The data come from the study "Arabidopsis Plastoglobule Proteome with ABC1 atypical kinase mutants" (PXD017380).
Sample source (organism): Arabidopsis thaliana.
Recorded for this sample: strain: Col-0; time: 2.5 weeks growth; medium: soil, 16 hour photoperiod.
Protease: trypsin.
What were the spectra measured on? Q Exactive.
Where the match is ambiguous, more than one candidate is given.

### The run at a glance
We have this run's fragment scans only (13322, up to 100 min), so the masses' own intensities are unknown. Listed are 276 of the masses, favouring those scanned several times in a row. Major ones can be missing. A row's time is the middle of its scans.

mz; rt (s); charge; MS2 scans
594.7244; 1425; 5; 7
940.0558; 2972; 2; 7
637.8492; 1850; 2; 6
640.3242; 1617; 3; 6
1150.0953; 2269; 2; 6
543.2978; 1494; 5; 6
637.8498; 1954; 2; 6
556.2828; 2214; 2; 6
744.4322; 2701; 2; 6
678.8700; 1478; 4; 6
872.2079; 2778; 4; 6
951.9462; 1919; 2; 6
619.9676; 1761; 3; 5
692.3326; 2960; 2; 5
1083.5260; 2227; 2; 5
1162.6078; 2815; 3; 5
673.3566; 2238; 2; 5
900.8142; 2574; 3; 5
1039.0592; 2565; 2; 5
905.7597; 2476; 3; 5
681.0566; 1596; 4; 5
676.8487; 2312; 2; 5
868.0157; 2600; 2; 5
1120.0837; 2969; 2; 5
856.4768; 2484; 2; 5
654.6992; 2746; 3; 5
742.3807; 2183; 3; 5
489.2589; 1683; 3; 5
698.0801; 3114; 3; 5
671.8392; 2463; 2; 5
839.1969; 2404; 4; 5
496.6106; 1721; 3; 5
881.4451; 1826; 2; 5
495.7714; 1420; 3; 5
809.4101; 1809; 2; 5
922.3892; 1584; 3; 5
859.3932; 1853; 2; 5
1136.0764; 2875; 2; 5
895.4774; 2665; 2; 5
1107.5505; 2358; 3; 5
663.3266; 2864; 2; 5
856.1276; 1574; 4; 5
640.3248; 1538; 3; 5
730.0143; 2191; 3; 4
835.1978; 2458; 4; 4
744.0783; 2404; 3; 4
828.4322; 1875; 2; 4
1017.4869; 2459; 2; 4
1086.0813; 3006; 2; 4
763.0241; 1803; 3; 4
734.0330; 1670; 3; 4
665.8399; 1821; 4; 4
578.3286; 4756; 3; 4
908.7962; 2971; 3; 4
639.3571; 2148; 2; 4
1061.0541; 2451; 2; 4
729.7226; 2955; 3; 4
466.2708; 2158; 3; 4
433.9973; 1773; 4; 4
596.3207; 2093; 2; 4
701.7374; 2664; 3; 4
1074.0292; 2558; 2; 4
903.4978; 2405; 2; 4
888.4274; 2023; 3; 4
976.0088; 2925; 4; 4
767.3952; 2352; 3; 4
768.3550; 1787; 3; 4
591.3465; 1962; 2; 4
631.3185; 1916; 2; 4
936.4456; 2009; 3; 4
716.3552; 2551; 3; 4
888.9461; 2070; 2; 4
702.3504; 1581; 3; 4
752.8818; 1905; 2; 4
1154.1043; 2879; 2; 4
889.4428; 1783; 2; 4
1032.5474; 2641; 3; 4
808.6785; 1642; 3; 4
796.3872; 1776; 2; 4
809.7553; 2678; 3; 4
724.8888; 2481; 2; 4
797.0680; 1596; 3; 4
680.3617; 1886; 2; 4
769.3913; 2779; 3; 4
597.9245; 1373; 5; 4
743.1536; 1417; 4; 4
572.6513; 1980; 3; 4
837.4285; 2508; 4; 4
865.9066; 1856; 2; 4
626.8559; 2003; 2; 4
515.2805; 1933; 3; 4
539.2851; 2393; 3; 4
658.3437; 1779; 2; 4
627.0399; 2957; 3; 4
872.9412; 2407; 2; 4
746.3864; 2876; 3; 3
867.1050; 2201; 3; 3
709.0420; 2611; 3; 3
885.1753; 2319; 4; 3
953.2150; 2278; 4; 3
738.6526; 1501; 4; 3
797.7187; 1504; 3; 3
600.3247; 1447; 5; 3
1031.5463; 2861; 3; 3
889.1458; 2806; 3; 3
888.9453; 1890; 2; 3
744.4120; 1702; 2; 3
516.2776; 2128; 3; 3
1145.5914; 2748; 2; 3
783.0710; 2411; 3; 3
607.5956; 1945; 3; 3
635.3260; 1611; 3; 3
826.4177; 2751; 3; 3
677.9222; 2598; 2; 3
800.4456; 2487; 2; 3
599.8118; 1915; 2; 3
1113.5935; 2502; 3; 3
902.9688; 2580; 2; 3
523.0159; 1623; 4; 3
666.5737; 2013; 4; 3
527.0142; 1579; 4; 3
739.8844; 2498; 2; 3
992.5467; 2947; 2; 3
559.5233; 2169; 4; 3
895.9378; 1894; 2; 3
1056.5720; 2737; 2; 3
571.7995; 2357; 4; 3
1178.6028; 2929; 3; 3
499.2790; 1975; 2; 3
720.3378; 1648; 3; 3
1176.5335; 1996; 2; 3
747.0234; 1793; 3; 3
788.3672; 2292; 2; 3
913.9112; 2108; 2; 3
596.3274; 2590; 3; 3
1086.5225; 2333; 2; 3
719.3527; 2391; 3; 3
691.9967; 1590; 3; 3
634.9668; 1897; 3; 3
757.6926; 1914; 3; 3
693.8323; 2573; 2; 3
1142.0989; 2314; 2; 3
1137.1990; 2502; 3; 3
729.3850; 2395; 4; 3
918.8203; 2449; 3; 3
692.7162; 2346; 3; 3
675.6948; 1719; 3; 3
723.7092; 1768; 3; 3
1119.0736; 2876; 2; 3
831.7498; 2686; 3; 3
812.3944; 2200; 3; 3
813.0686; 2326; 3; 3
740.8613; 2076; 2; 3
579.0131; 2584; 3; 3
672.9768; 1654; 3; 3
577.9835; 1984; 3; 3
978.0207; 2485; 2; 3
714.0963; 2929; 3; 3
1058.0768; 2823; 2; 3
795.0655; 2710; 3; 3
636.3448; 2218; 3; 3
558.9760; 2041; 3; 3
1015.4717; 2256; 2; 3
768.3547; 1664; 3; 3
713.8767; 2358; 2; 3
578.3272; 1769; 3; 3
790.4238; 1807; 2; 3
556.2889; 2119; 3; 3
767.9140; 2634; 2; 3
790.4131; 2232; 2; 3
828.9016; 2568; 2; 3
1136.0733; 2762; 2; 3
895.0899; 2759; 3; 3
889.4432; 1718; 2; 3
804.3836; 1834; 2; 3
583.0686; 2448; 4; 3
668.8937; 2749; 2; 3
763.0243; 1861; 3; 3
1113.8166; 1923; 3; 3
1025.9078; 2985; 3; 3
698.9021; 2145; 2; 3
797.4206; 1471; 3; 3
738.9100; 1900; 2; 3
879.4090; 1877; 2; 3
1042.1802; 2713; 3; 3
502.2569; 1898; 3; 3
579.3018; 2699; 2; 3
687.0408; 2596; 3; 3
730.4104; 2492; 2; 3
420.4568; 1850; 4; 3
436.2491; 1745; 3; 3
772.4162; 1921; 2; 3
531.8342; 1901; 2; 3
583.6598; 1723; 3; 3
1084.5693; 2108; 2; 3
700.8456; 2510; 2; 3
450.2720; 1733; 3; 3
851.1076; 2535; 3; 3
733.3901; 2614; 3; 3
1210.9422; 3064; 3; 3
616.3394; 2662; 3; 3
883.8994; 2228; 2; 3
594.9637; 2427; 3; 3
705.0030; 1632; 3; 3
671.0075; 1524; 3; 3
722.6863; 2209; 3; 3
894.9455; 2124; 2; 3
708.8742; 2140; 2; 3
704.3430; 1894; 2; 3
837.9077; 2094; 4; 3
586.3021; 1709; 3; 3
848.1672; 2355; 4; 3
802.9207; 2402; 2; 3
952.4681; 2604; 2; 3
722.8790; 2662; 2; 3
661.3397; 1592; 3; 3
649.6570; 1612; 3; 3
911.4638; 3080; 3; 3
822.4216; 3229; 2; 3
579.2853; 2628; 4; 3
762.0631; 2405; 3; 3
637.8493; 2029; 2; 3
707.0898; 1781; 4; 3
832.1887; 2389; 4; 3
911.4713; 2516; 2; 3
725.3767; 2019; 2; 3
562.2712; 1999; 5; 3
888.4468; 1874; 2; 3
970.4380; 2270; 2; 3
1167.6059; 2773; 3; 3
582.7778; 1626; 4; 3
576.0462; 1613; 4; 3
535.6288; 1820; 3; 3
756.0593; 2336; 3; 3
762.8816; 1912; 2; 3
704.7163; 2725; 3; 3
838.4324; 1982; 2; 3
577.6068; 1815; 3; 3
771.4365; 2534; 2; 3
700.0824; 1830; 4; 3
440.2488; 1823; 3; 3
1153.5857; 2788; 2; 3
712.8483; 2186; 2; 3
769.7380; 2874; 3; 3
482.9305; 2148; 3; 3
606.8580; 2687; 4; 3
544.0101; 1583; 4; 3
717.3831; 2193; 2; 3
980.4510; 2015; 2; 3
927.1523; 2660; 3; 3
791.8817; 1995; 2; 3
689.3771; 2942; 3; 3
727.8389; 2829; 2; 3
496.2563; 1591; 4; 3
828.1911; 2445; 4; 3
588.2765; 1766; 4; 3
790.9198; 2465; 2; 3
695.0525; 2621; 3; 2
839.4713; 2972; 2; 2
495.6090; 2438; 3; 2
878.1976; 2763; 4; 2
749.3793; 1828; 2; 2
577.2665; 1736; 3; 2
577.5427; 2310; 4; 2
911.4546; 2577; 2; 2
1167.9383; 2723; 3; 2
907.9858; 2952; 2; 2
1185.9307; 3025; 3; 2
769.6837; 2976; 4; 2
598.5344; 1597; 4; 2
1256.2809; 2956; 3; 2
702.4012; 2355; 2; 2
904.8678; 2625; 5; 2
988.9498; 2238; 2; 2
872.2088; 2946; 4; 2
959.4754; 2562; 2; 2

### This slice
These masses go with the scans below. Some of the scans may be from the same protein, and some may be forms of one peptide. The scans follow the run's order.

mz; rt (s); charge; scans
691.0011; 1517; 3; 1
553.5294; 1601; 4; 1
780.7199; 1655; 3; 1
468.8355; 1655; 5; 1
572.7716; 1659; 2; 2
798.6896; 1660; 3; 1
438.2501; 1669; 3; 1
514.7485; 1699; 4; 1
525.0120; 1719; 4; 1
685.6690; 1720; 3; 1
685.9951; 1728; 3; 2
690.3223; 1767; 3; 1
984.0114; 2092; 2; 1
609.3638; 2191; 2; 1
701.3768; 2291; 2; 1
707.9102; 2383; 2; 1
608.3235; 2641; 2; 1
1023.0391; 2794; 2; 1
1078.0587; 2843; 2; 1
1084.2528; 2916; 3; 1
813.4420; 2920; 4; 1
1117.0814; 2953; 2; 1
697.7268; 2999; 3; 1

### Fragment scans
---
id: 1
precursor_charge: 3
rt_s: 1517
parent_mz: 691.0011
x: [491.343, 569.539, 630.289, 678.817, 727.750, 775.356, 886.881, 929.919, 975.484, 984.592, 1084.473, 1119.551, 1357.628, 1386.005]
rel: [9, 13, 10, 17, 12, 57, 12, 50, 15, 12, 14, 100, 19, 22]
Call: IVSTAENPHM(ox)SIPETESGR
Est. probability: 90%
Protein: Mitochondrial Rho GTPase 2 (MIRO2, F4J0W4)
Annotation: 1119.551 = b11-CH4SO; 775.356 = y7; 929.919 = y17^2; 678.817 = y12^2; 975.484 = y9; 630.289 = y11^2

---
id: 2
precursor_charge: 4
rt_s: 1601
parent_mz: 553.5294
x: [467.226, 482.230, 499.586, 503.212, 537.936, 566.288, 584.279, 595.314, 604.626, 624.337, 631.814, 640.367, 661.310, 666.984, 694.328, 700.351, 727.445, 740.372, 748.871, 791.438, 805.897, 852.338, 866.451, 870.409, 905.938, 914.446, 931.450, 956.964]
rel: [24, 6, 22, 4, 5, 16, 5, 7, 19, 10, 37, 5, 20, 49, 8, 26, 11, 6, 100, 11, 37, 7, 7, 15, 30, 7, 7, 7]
Call: IVSTAENPHMSIPETESGRR
Est. probability: 99%
Protein: Mitochondrial Rho GTPase 2 (MIRO2, F4J0W4)
Annotation: 748.871 = y13^2; 666.984 = y18^3; 631.814 = y11^2; 805.897 = y14^2; 905.938 = y16^2; 700.351 = y12^2; 467.226 = y12^3; 499.586 = y13^3; 566.288 = y10^2; 870.409 = y15^2; 914.446 = y8-NH3; 931.450 = y8; 584.279 = b11^2
Apparently also in the isolation window: LEKPATPEPVISTM(ox)K (3+), giving 482.230 = y4; 595.314 = y5; 640.367 = b6; 791.438 = y7

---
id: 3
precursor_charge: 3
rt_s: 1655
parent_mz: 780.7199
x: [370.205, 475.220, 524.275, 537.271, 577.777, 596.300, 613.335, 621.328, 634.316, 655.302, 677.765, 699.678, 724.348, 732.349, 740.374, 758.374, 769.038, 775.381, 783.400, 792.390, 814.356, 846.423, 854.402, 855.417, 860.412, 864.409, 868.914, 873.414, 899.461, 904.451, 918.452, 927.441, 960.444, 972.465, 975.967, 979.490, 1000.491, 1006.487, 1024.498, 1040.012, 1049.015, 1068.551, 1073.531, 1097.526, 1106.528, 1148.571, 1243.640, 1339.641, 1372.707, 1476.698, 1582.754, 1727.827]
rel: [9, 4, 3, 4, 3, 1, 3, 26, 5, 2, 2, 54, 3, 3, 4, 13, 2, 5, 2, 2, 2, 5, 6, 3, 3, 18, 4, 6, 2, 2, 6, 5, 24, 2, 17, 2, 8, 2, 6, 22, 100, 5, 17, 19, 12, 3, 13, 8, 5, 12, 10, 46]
Call: KDPGSKPEEEGLLSDHPYVDK
Est. probability: 99%
Protein: Protein PLASTID TRANSCRIPTIONALLY ACTIVE 10 (PTAC10, F4JF21)
Annotation: 1049.015 = y19^2; 699.678 = y19^3; 1727.827 = y15; 621.328 = y5; 960.444 = y8; 1040.012 = b19^2; 1097.526 = b10; 864.409 = y15^2; 1073.531 = y9; 1243.640 = y11; 1106.528 = y20^2; 1582.754 = b15; 1000.491 = y18^2; 873.414 = y7; 634.316 = b12^2; 740.374 = y6-H2O; 537.271 = y9^2; 475.220 = int PYVD; 613.335 = b6; 860.412 = b16^2; 855.417 = y7-H2O; 577.777 = b11^2; 524.275 = y4; 655.302 = int PEEEGL; 596.300 = b6-NH3

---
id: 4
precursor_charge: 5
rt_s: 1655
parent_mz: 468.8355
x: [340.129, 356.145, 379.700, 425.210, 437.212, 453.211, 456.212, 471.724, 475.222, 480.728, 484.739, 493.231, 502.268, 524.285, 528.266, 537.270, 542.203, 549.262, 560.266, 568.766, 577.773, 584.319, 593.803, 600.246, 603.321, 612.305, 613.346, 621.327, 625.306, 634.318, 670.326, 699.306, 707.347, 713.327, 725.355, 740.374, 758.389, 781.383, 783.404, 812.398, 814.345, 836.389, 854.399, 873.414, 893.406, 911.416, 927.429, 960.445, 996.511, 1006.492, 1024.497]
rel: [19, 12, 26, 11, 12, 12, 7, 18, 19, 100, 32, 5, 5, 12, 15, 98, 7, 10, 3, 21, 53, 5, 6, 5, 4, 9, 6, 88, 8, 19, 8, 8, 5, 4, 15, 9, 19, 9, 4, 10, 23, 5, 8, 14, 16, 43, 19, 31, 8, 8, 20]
Same neutral mass as scan 3, at another charge and at about the same time. The peaks in common include that scan's b11^2, b12^2, y5, y7, y8 and y9^2.
Call: KDPGSKPEEEGLLSDHPYVDK
Est. probability: 90%
Protein: Protein PLASTID TRANSCRIPTIONALLY ACTIVE 10 (PTAC10, F4JF21)
Annotation: 480.728 = y8^2; 537.270 = y9^2; 621.327 = y5; 577.773 = b11^2; 484.739 = b9^2; 960.445 = y8; 379.700 = y6^2; 568.766 = b11-H2O^2; 475.222 = int PYVD; 634.318 = b12^2; 340.129 = int SDH; 758.389 = y6; 471.724 = y8-H2O^2; 528.266 = b15^3; 873.414 = y7; 356.145 = int PEE; 453.211 = int LSDH; 437.212 = y7^2; 549.262 = b10^2; 740.374 = y6-H2O; 625.306 = b12-H2O^2; 603.321 = y5-H2O

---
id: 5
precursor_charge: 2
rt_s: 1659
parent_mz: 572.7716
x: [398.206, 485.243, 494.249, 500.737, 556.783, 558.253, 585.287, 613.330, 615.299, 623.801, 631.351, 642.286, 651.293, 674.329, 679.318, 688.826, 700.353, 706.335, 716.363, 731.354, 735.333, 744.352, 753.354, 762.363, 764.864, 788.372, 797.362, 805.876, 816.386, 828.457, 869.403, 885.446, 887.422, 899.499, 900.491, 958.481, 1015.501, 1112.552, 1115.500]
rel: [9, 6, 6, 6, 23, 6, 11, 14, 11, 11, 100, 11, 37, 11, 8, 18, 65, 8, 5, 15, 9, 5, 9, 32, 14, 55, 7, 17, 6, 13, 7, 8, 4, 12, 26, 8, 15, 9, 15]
Call: unassigned

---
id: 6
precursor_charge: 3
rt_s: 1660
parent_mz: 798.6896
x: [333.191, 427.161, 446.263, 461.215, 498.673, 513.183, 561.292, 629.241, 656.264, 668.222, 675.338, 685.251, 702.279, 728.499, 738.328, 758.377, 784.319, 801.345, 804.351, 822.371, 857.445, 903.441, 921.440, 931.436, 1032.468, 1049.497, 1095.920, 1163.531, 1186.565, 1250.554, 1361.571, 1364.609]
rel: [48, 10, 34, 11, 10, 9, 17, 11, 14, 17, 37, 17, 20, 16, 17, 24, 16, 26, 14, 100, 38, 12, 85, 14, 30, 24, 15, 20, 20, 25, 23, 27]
Call: TAENNGDVTQNSNQVM(ox)NDIGEK
Est. probability: 99%
Protein: hypothetical protein (AT9943_LOCUS3398, A0A7G2DWB9)
Annotation: 822.371 = y7; 921.440 = y8; 857.445 = y8-CH4SO; 675.338 = y6; 446.263 = y4; 1032.468 = y9-NH3; 1364.609 = y12; 801.345 = b8; 1250.554 = y11; 1049.497 = y9; 758.377 = y7-CH4SO; 702.279 = b7; 1163.531 = y10; 685.251 = b7-NH3; 561.292 = y5; 738.328 = y13-NH3^2; 784.319 = b8-NH3; 804.351 = y7-H2O; 903.441 = y8-H2O; 461.215 = y8^2

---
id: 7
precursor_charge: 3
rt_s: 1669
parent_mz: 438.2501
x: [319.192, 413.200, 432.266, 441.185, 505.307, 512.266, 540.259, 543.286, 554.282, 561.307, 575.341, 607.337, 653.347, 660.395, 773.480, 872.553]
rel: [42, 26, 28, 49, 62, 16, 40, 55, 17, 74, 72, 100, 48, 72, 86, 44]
Call: VGM(ox)HVIVEITAK
Est. probability: 99%
Protein: Protein PLASTID TRANSCRIPTIONALLY ACTIVE 10 (PTAC10, F4JF21)
Annotation: 607.337 = y11^2; 773.480 = y7; 660.395 = y6; 505.307 = y9^2; 653.347 = b6; 872.553 = y8; 540.259 = b5; 512.266 = a5

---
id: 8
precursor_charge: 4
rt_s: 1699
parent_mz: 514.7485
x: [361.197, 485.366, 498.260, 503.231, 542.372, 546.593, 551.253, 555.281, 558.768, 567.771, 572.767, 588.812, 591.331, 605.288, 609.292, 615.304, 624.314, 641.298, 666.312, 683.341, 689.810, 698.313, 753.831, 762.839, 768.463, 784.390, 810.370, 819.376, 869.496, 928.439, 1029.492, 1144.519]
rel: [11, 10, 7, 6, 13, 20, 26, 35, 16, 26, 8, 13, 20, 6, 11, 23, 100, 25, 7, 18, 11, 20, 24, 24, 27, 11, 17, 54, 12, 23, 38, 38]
Call: AVTFIENHDTGSTQGHWR
Est. probability: 99%
Protein: Alpha-amylase 3, chloroplastic (AMY3, Q94A41)
Annotation: 819.376 = y14^2; 1144.519 = y10; 1029.492 = y9; 555.281 = y4; 641.298 = y11^2; 753.831 = y13-H2O^2; 762.839 = y13^2; 928.439 = y8; 698.313 = y12^2; 546.593 = y14^3; 683.341 = y5; 810.370 = y14-H2O^2; 784.390 = y6; 361.197 = y2; 689.810 = y12-NH3^2; 572.767 = y10^2; 666.312 = y5-NH3; 498.260 = y3

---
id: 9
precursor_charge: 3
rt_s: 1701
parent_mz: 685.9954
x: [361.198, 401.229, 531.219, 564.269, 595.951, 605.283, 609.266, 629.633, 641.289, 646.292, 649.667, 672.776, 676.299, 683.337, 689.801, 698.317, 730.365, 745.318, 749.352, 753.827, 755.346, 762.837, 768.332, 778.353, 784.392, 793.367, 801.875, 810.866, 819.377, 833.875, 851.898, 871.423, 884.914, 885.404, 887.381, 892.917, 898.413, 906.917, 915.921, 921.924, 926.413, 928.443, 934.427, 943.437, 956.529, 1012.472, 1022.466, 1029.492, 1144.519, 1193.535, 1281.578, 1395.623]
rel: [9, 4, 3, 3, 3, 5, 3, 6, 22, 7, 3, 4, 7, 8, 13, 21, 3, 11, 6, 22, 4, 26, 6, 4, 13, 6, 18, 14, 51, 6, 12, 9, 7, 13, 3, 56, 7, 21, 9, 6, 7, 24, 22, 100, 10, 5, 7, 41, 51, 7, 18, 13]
Same neutral mass as scan 8, at another charge and at about the same time. Recurring here: that scan's y6, y8, y9, y10, y11^2, y12^2, y13^2 and y14^2.
Call: AVTFIENHDTGSTQGHWR
Est. probability: 99%
Protein: Alpha-amylase 3, chloroplastic (AMY3, Q94A41)
Annotation: 943.437 = y16^2; 892.917 = y15^2; 819.377 = y14^2; 1144.519 = y10; 1029.492 = y9; 762.837 = y13^2; 928.443 = y8; 934.427 = y16-H2O^2; 753.827 = y13-H2O^2; 641.289 = y11^2; 698.317 = y12^2; 1281.578 = y11; 810.866 = y14-NH3^2; 1395.623 = y12; 784.392 = y6; 689.801 = y12-NH3^2; 871.423 = y7; 361.198 = y2; 683.337 = y5; 1012.472 = y9-NH3

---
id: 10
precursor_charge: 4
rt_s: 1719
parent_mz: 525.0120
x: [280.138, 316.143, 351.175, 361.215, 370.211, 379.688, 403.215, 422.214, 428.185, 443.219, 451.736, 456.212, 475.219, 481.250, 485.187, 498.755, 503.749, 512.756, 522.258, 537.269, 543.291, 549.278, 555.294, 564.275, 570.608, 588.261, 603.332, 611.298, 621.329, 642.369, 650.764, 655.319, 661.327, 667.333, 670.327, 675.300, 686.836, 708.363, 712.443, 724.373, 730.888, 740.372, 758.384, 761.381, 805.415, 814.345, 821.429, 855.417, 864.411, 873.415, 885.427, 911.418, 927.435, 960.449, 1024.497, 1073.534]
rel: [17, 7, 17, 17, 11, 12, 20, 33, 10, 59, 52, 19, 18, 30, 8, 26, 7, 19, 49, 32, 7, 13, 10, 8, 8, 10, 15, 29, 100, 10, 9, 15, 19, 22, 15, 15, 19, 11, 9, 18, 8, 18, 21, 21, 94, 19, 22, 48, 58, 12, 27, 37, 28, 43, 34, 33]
Relative to scan 3, the neutral mass is about 243.12 Da lighter. Shared peaks include scan 3's y5, y7, y8, y9, y9^2 and y15^2. Shifted by that mass, divided by the ion's charge: scan 3's b6 to 370.211 (b4 here), b11^2 to 456.212 (b9^2 here), b12^2 to 512.756 (b10^2 here).
Call: PGSKPEEEGLLSDHPYVDK
Est. probability: 99%
Protein: Protein PLASTID TRANSCRIPTIONALLY ACTIVE 10 (PTAC10, F4JF21)
Annotation: 621.329 = y5; 864.411 = y15^2; 855.417 = y15-H2O^2; 960.449 = y8; 911.418 = b9; 1024.497 = b10; 1073.534 = y9; 537.269 = y9^2; 667.333 = y18^3; 758.384 = y6; 512.756 = b10^2; 686.836 = y12^2; 456.212 = b9^2; 661.327 = b13-H2O^2; 475.219 = int PYVD; 740.372 = y6-H2O; 361.215 = y3; 670.327 = b13^2; 873.415 = y7; 370.211 = b4; 485.187 = int PEEE; 503.749 = b10-H2O^2

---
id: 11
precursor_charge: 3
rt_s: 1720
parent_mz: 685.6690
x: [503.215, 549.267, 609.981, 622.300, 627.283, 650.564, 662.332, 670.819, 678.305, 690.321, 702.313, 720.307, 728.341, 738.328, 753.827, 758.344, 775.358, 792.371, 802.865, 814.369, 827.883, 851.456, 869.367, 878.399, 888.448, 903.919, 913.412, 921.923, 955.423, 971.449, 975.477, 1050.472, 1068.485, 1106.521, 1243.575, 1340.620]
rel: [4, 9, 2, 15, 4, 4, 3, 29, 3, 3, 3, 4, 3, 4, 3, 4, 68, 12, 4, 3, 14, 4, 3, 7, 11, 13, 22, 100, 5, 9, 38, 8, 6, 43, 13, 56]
Compared with scan 1, the neutral mass is about 16.00 Da lighter. Recurring here: scan 1's y7 and y9. Moved by the same mass, divided by the ion's charge: that scan's y11^2 to 622.300, y12^2 to 670.819, y17^2 to 921.923.
Call: IVSTAENPHMSIPETESGR
Est. probability: 99%
Protein: Mitochondrial Rho GTPase 2 (MIRO2, F4J0W4)
Annotation: 921.923 = y17^2; 775.358 = y7; 1340.620 = y12; 1106.521 = y10; 975.477 = y9; 670.819 = y12^2; 913.412 = y17-NH3^2; 622.300 = y11^2; 827.883 = y15^2; 1243.575 = y11; 903.919 = b17-NH3^2; 792.371 = y14^2; 888.448 = y8; 549.267 = y5; 971.449 = y18^2; 878.399 = y16^2; 758.344 = y7-NH3; 678.305 = y6

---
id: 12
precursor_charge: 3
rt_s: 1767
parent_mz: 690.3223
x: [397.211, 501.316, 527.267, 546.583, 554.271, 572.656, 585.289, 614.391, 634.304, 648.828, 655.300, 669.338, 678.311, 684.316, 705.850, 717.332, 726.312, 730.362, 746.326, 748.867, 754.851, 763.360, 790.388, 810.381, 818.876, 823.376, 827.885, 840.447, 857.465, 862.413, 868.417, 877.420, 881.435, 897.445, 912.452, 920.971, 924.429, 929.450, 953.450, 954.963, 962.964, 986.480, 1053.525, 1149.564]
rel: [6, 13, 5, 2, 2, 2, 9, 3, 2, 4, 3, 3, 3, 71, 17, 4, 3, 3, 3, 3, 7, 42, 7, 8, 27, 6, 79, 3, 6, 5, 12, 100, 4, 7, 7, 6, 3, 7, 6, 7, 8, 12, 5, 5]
Call: EWVEDNKDRLEEESYK
Est. probability: 99%
Protein: Protein PLASTID TRANSCRIPTIONALLY ACTIVE 10 (PTAC10, F4JF21)
Annotation: 877.420 = y14^2; 827.885 = y13^2; 684.316 = precursor-H2O^3; 763.360 = y12^2; 818.876 = y13-H2O^2; 705.850 = y11^2; 868.417 = y14-H2O^2; 754.851 = y12-NH3^2; 397.211 = y3; 1053.525 = y8; 527.267 = y8^2; 648.828 = y10^2; 655.300 = y5; 634.304 = b10-H2O^2

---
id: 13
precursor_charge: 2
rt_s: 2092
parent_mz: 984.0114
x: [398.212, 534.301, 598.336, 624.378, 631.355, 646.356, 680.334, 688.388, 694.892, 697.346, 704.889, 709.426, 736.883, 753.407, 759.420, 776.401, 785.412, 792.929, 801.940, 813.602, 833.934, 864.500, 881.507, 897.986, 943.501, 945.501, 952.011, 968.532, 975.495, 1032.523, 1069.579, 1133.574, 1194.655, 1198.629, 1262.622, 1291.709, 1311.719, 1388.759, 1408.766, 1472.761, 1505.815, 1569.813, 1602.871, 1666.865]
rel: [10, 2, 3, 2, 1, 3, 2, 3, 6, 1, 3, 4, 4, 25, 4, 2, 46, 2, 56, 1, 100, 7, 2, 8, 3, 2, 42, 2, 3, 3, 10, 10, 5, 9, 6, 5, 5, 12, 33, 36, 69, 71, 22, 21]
Call: GDKPPPLETSWAGPM(ox)VLR
Est. probability: 99%
Protein: Protein PLASTID TRANSCRIPTIONALLY ACTIVE 10 (PTAC10, F4JF21)
Annotation: 833.934 = y15^2; 1569.813 = y14; 1505.815 = y14-CH4SO; 801.940 = y15-CH4SO^2; 785.412 = y14^2; 952.011 = precursor-CH4SO^2; 1472.761 = y13; 1408.766 = y13-CH4SO; 753.407 = y14-CH4SO^2; 1602.871 = y15-CH4SO; 1666.865 = y15; 1133.574 = y10; 1069.579 = y10-CH4SO; 1198.629 = y11-CH4SO; 897.986 = y16^2; 1262.622 = y11; 736.883 = y13^2; 759.420 = y7; 688.388 = y6; 704.889 = y13-CH4SO^2; 1032.523 = y9; 975.495 = precursor-NH3^2; 968.532 = y9-CH4SO; 534.301 = y4; 881.507 = y8-CH4SO; 776.401 = y14-H2O^2; 945.501 = y8; 631.355 = y5

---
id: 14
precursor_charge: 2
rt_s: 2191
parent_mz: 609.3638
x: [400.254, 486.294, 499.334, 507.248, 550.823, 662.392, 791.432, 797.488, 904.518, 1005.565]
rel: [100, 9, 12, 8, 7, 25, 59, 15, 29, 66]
Call: VLTLEYVPGVK
Est. probability: 99%
Protein: Protein ACTIVITY OF BC1 COMPLEX KINASE 7, chloroplastic (ABC1K7, B9DGY1)
Annotation: 400.254 = y4; 1005.565 = y9; 791.432 = y7; 904.518 = y8; 662.392 = y6; 499.334 = y5; 507.248 = int TLEY; 550.823 = y10-H2O^2

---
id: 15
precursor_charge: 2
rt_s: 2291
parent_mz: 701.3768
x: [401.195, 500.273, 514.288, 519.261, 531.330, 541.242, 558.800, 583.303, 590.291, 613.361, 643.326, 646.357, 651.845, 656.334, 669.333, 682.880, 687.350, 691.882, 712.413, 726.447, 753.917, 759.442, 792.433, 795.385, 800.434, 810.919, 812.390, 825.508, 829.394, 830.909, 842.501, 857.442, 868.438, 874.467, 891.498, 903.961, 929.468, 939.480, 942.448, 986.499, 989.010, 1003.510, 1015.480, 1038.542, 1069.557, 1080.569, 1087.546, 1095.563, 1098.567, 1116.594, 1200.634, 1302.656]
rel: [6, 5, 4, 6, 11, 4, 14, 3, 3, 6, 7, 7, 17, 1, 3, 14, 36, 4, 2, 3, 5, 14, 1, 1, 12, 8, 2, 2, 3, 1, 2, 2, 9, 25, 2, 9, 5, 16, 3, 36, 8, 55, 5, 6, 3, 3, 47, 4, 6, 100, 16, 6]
Call: VWLEDLDKDLR
Est. probability: 99%
Protein: Protein PLASTID TRANSCRIPTIONALLY ACTIVE 10 (PTAC10, F4JF21)
Annotation: 1116.594 = y9; 1003.510 = y8; 874.467 = y7; 651.845 = y10^2; 759.442 = y6; 558.800 = y9^2; 531.330 = y4; 646.357 = y5; 643.326 = y10-NH3^2; 1098.567 = y9-H2O; 1302.656 = y10; 857.442 = y7-NH3

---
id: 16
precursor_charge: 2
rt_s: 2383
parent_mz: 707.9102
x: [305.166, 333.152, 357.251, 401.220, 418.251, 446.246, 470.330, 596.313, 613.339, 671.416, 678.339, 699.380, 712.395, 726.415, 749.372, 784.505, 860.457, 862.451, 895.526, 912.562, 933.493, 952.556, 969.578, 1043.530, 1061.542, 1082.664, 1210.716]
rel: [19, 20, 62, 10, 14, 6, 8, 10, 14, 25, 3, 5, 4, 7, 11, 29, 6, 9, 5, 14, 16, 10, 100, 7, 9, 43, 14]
Call: GFGALGQLSNIPLK
Est. probability: 99%
Protein: Alpha-amylase 3, chloroplastic (AMY3, Q94A41)
Annotation: 969.578 = y9; 357.251 = y3; 1082.664 = y10; 784.505 = y7; 671.416 = y6; 333.152 = b4; 1210.716 = y12; 418.251 = a5; 912.562 = y8; 952.556 = y9-NH3; 470.330 = y4; 446.246 = b5; 895.526 = y8-NH3; 699.380 = precursor-NH3^2

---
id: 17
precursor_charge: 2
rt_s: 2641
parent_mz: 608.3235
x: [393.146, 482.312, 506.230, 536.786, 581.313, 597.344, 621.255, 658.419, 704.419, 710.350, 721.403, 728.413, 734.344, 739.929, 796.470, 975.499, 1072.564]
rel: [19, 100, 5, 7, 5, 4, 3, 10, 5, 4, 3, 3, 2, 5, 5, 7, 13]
Call: unidentified

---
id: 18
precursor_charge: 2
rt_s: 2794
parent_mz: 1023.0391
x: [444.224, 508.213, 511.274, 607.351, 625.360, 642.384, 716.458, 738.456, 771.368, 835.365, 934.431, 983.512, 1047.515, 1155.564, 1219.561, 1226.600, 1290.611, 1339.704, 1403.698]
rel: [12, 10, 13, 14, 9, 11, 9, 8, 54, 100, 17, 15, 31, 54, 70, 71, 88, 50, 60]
Call: STLLNLLAGDLVPTEGEM(ox)R
Est. probability: 90%
Protein: ABC transporter F family member 4 (ABCF4, Q9M1H3)
Annotation: 835.365 = y7; 1290.611 = y12; 1226.600 = y12-CH4SO; 1219.561 = y11; 1403.698 = y13; 771.368 = y7-CH4SO; 1155.564 = y11-CH4SO; 1047.515 = y9; 934.431 = y8; 983.512 = y9-CH4SO; 444.224 = y4-CH4SO; 642.384 = b6; 508.213 = y4; 625.360 = b6-NH3

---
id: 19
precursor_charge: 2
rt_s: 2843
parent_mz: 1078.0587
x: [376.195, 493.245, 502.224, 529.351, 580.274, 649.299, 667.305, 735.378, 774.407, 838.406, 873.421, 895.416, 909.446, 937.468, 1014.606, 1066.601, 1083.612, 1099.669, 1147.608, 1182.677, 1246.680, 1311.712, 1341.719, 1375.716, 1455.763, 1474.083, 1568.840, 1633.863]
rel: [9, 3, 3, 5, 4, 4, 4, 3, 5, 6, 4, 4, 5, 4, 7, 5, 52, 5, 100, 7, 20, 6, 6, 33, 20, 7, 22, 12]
Call: DFLFGSLEVPLVNM(ox)ETSLK
Est. probability: 90%
Protein: Coatomer subunit gamma (At4g34450, Q0WW26)
Annotation: 1147.608 = y10; 1083.612 = y10-CH4SO; 1375.716 = y12; 1246.680 = y11; 1182.677 = y11-CH4SO; 1311.712 = y12-CH4SO; 838.406 = y7; 774.407 = y7-CH4SO; 909.446 = b8; 649.299 = b6-H2O; 580.274 = b5; 667.305 = b6; 937.468 = y8

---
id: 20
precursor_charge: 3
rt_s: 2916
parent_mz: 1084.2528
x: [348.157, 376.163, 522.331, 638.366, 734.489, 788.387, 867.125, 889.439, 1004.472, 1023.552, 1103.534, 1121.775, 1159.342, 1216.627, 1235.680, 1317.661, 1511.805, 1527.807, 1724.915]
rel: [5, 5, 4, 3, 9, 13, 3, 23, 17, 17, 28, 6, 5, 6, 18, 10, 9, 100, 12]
Call: VLPPITLPADAFPDYIPITIVDTPSSIDNR
Est. probability: 90%
Protein: Mitochondrial Rho GTPase 2 (MIRO2, F4J0W4)
Annotation: 1527.807 = y14; 1103.534 = y10; 889.439 = y8; 1235.680 = b12; 1004.472 = y9; 788.387 = y7; 1317.661 = y12; 734.489 = b7; 1216.627 = y11; 522.331 = int PPITL

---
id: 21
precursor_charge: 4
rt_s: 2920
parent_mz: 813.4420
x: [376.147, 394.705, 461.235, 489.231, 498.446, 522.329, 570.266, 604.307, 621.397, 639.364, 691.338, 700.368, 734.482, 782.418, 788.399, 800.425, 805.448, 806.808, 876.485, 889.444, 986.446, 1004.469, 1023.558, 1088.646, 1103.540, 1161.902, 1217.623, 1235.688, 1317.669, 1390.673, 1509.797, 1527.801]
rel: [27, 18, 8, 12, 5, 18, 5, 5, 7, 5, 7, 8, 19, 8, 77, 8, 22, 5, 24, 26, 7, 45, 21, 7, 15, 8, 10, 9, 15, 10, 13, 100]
The same neutral mass as scan 20, at another charge and at about the same time. Shared peaks include scan 20's b7, b12, y7, y8, y9, y10, y12 and y14.
Call: VLPPITLPADAFPDYIPITIVDTPSSIDNR
Est. probability: 90%
Protein: Mitochondrial Rho GTPase 2 (MIRO2, F4J0W4)
Annotation: 1527.801 = y14; 788.399 = y7; 1004.469 = y9; 889.444 = y8; 734.482 = b7; 522.329 = int PPITL; 394.705 = y7^2; 1317.669 = y12; 1103.540 = y10; 1509.797 = y14-H2O; 1235.688 = b12; 1088.646 = b11; 621.397 = b6; 986.446 = y9-H2O; 691.338 = y6; 604.307 = y5

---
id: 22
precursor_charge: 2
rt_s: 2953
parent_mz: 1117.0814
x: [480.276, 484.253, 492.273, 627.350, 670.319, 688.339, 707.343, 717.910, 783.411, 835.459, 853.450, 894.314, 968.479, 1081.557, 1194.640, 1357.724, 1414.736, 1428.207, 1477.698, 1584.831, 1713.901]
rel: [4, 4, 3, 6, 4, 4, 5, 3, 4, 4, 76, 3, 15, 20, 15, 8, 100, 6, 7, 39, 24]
Call: AFSTLEGIGYILDPEFSFVK
Est. probability: 99%
Protein: Protein ACTIVITY OF BC1 COMPLEX KINASE 7, chloroplastic (ABC1K7, B9DGY1)
Annotation: 1414.736 = y12; 853.450 = y7; 1584.831 = y14; 1713.901 = y15; 1081.557 = y9; 1194.640 = y10; 968.479 = y8; 1357.724 = y11; 627.350 = y5; 707.343 = int PEFSFV; 688.339 = b7-H2O; 480.276 = y4

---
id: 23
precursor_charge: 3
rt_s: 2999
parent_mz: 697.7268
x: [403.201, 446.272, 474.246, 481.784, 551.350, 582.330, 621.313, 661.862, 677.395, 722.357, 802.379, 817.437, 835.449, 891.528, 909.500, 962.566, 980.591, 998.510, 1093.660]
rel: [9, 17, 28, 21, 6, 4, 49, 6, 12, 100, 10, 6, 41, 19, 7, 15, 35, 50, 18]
Call: LPLNLGSITALYLTFANNR
Est. probability: 90%
Protein: Leucine-rich repeat (LRR) family protein (AN1_LOCUS4092, A0A654EST8)
Annotation: 722.357 = y6; 998.510 = y8; 621.313 = y5; 835.449 = y7; 980.591 = b10; 474.246 = y4; 891.528 = b9-H2O; 1093.660 = b11; 962.566 = b10-H2O; 677.395 = b7-H2O; 403.201 = y3; 551.350 = b5; 817.437 = y7-H2O; 582.330 = int PLNLGS

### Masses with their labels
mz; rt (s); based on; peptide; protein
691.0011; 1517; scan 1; IVSTAENPHM(ox)SIPETESGR; MIRO2
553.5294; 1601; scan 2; IVSTAENPHMSIPETESGRR; MIRO2
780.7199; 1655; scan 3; KDPGSKPEEEGLLSDHPYVDK; PTAC10
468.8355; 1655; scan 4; KDPGSKPEEEGLLSDHPYVDK; PTAC10
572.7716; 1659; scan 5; unlabelled; -
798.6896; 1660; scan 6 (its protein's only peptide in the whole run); TAENNGDVTQNSNQVM(ox)NDIGEK; hypothetical protein (A0A7G2DWB9) (rests on one peptide)
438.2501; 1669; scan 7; VGM(ox)HVIVEITAK; PTAC10
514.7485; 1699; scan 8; AVTFIENHDTGSTQGHWR; AMY3
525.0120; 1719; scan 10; PGSKPEEEGLLSDHPYVDK; PTAC10
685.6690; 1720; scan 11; IVSTAENPHMSIPETESGR; MIRO2
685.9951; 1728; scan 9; AVTFIENHDTGSTQGHWR; AMY3
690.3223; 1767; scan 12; EWVEDNKDRLEEESYK; PTAC10
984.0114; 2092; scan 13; GDKPPPLETSWAGPM(ox)VLR; PTAC10
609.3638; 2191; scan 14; VLTLEYVPGVK; ABC1K7
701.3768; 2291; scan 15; VWLEDLDKDLR; PTAC10
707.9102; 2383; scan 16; GFGALGQLSNIPLK; AMY3
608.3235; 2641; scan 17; unlabelled; -
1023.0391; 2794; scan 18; STLLNLLAGDLVPTEGEM(ox)R; ABCF4
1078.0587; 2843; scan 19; DFLFGSLEVPLVNM(ox)ETSLK; At4g34450
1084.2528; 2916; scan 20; VLPPITLPADAFPDYIPITIVDTPSSIDNR; MIRO2
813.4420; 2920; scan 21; VLPPITLPADAFPDYIPITIVDTPSSIDNR; MIRO2
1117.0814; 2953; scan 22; AFSTLEGIGYILDPEFSFVK; ABC1K7
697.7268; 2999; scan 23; LPLNLGSITALYLTFANNR; Leucine-rich repeat (LRR) family protein (A0A654EST8)

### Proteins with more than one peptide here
- Scans 1, 2, 11, 20 and 21: 3 peptides of Mitochondrial Rho GTPase 2 (MIRO2, F4J0W4). These scans cover residues 46-75 and 586-605 of its 643 residues.
- Scans 3, 4, 7, 10, 12, 13 and 15: 6 peptides of Protein PLASTID TRANSCRIPTIONALLY ACTIVE 10 (PTAC10, F4JF21). These scans cover residues 144-161, 194-204, 228-243, 316-327 and 383-403 of its 668 residues.
- Scans 8, 9 and 16: 2 peptides of Alpha-amylase 3, chloroplastic (AMY3, Q94A41). These scans cover residues 229-242 and 766-783 of its 887 residues.
- Scans 14 and 22: 2 peptides of Protein ACTIVITY OF BC1 COMPLEX KINASE 7, chloroplastic (ABC1K7, B9DGY1). These scans cover residues 373-383 and 538-557 of its 695 residues.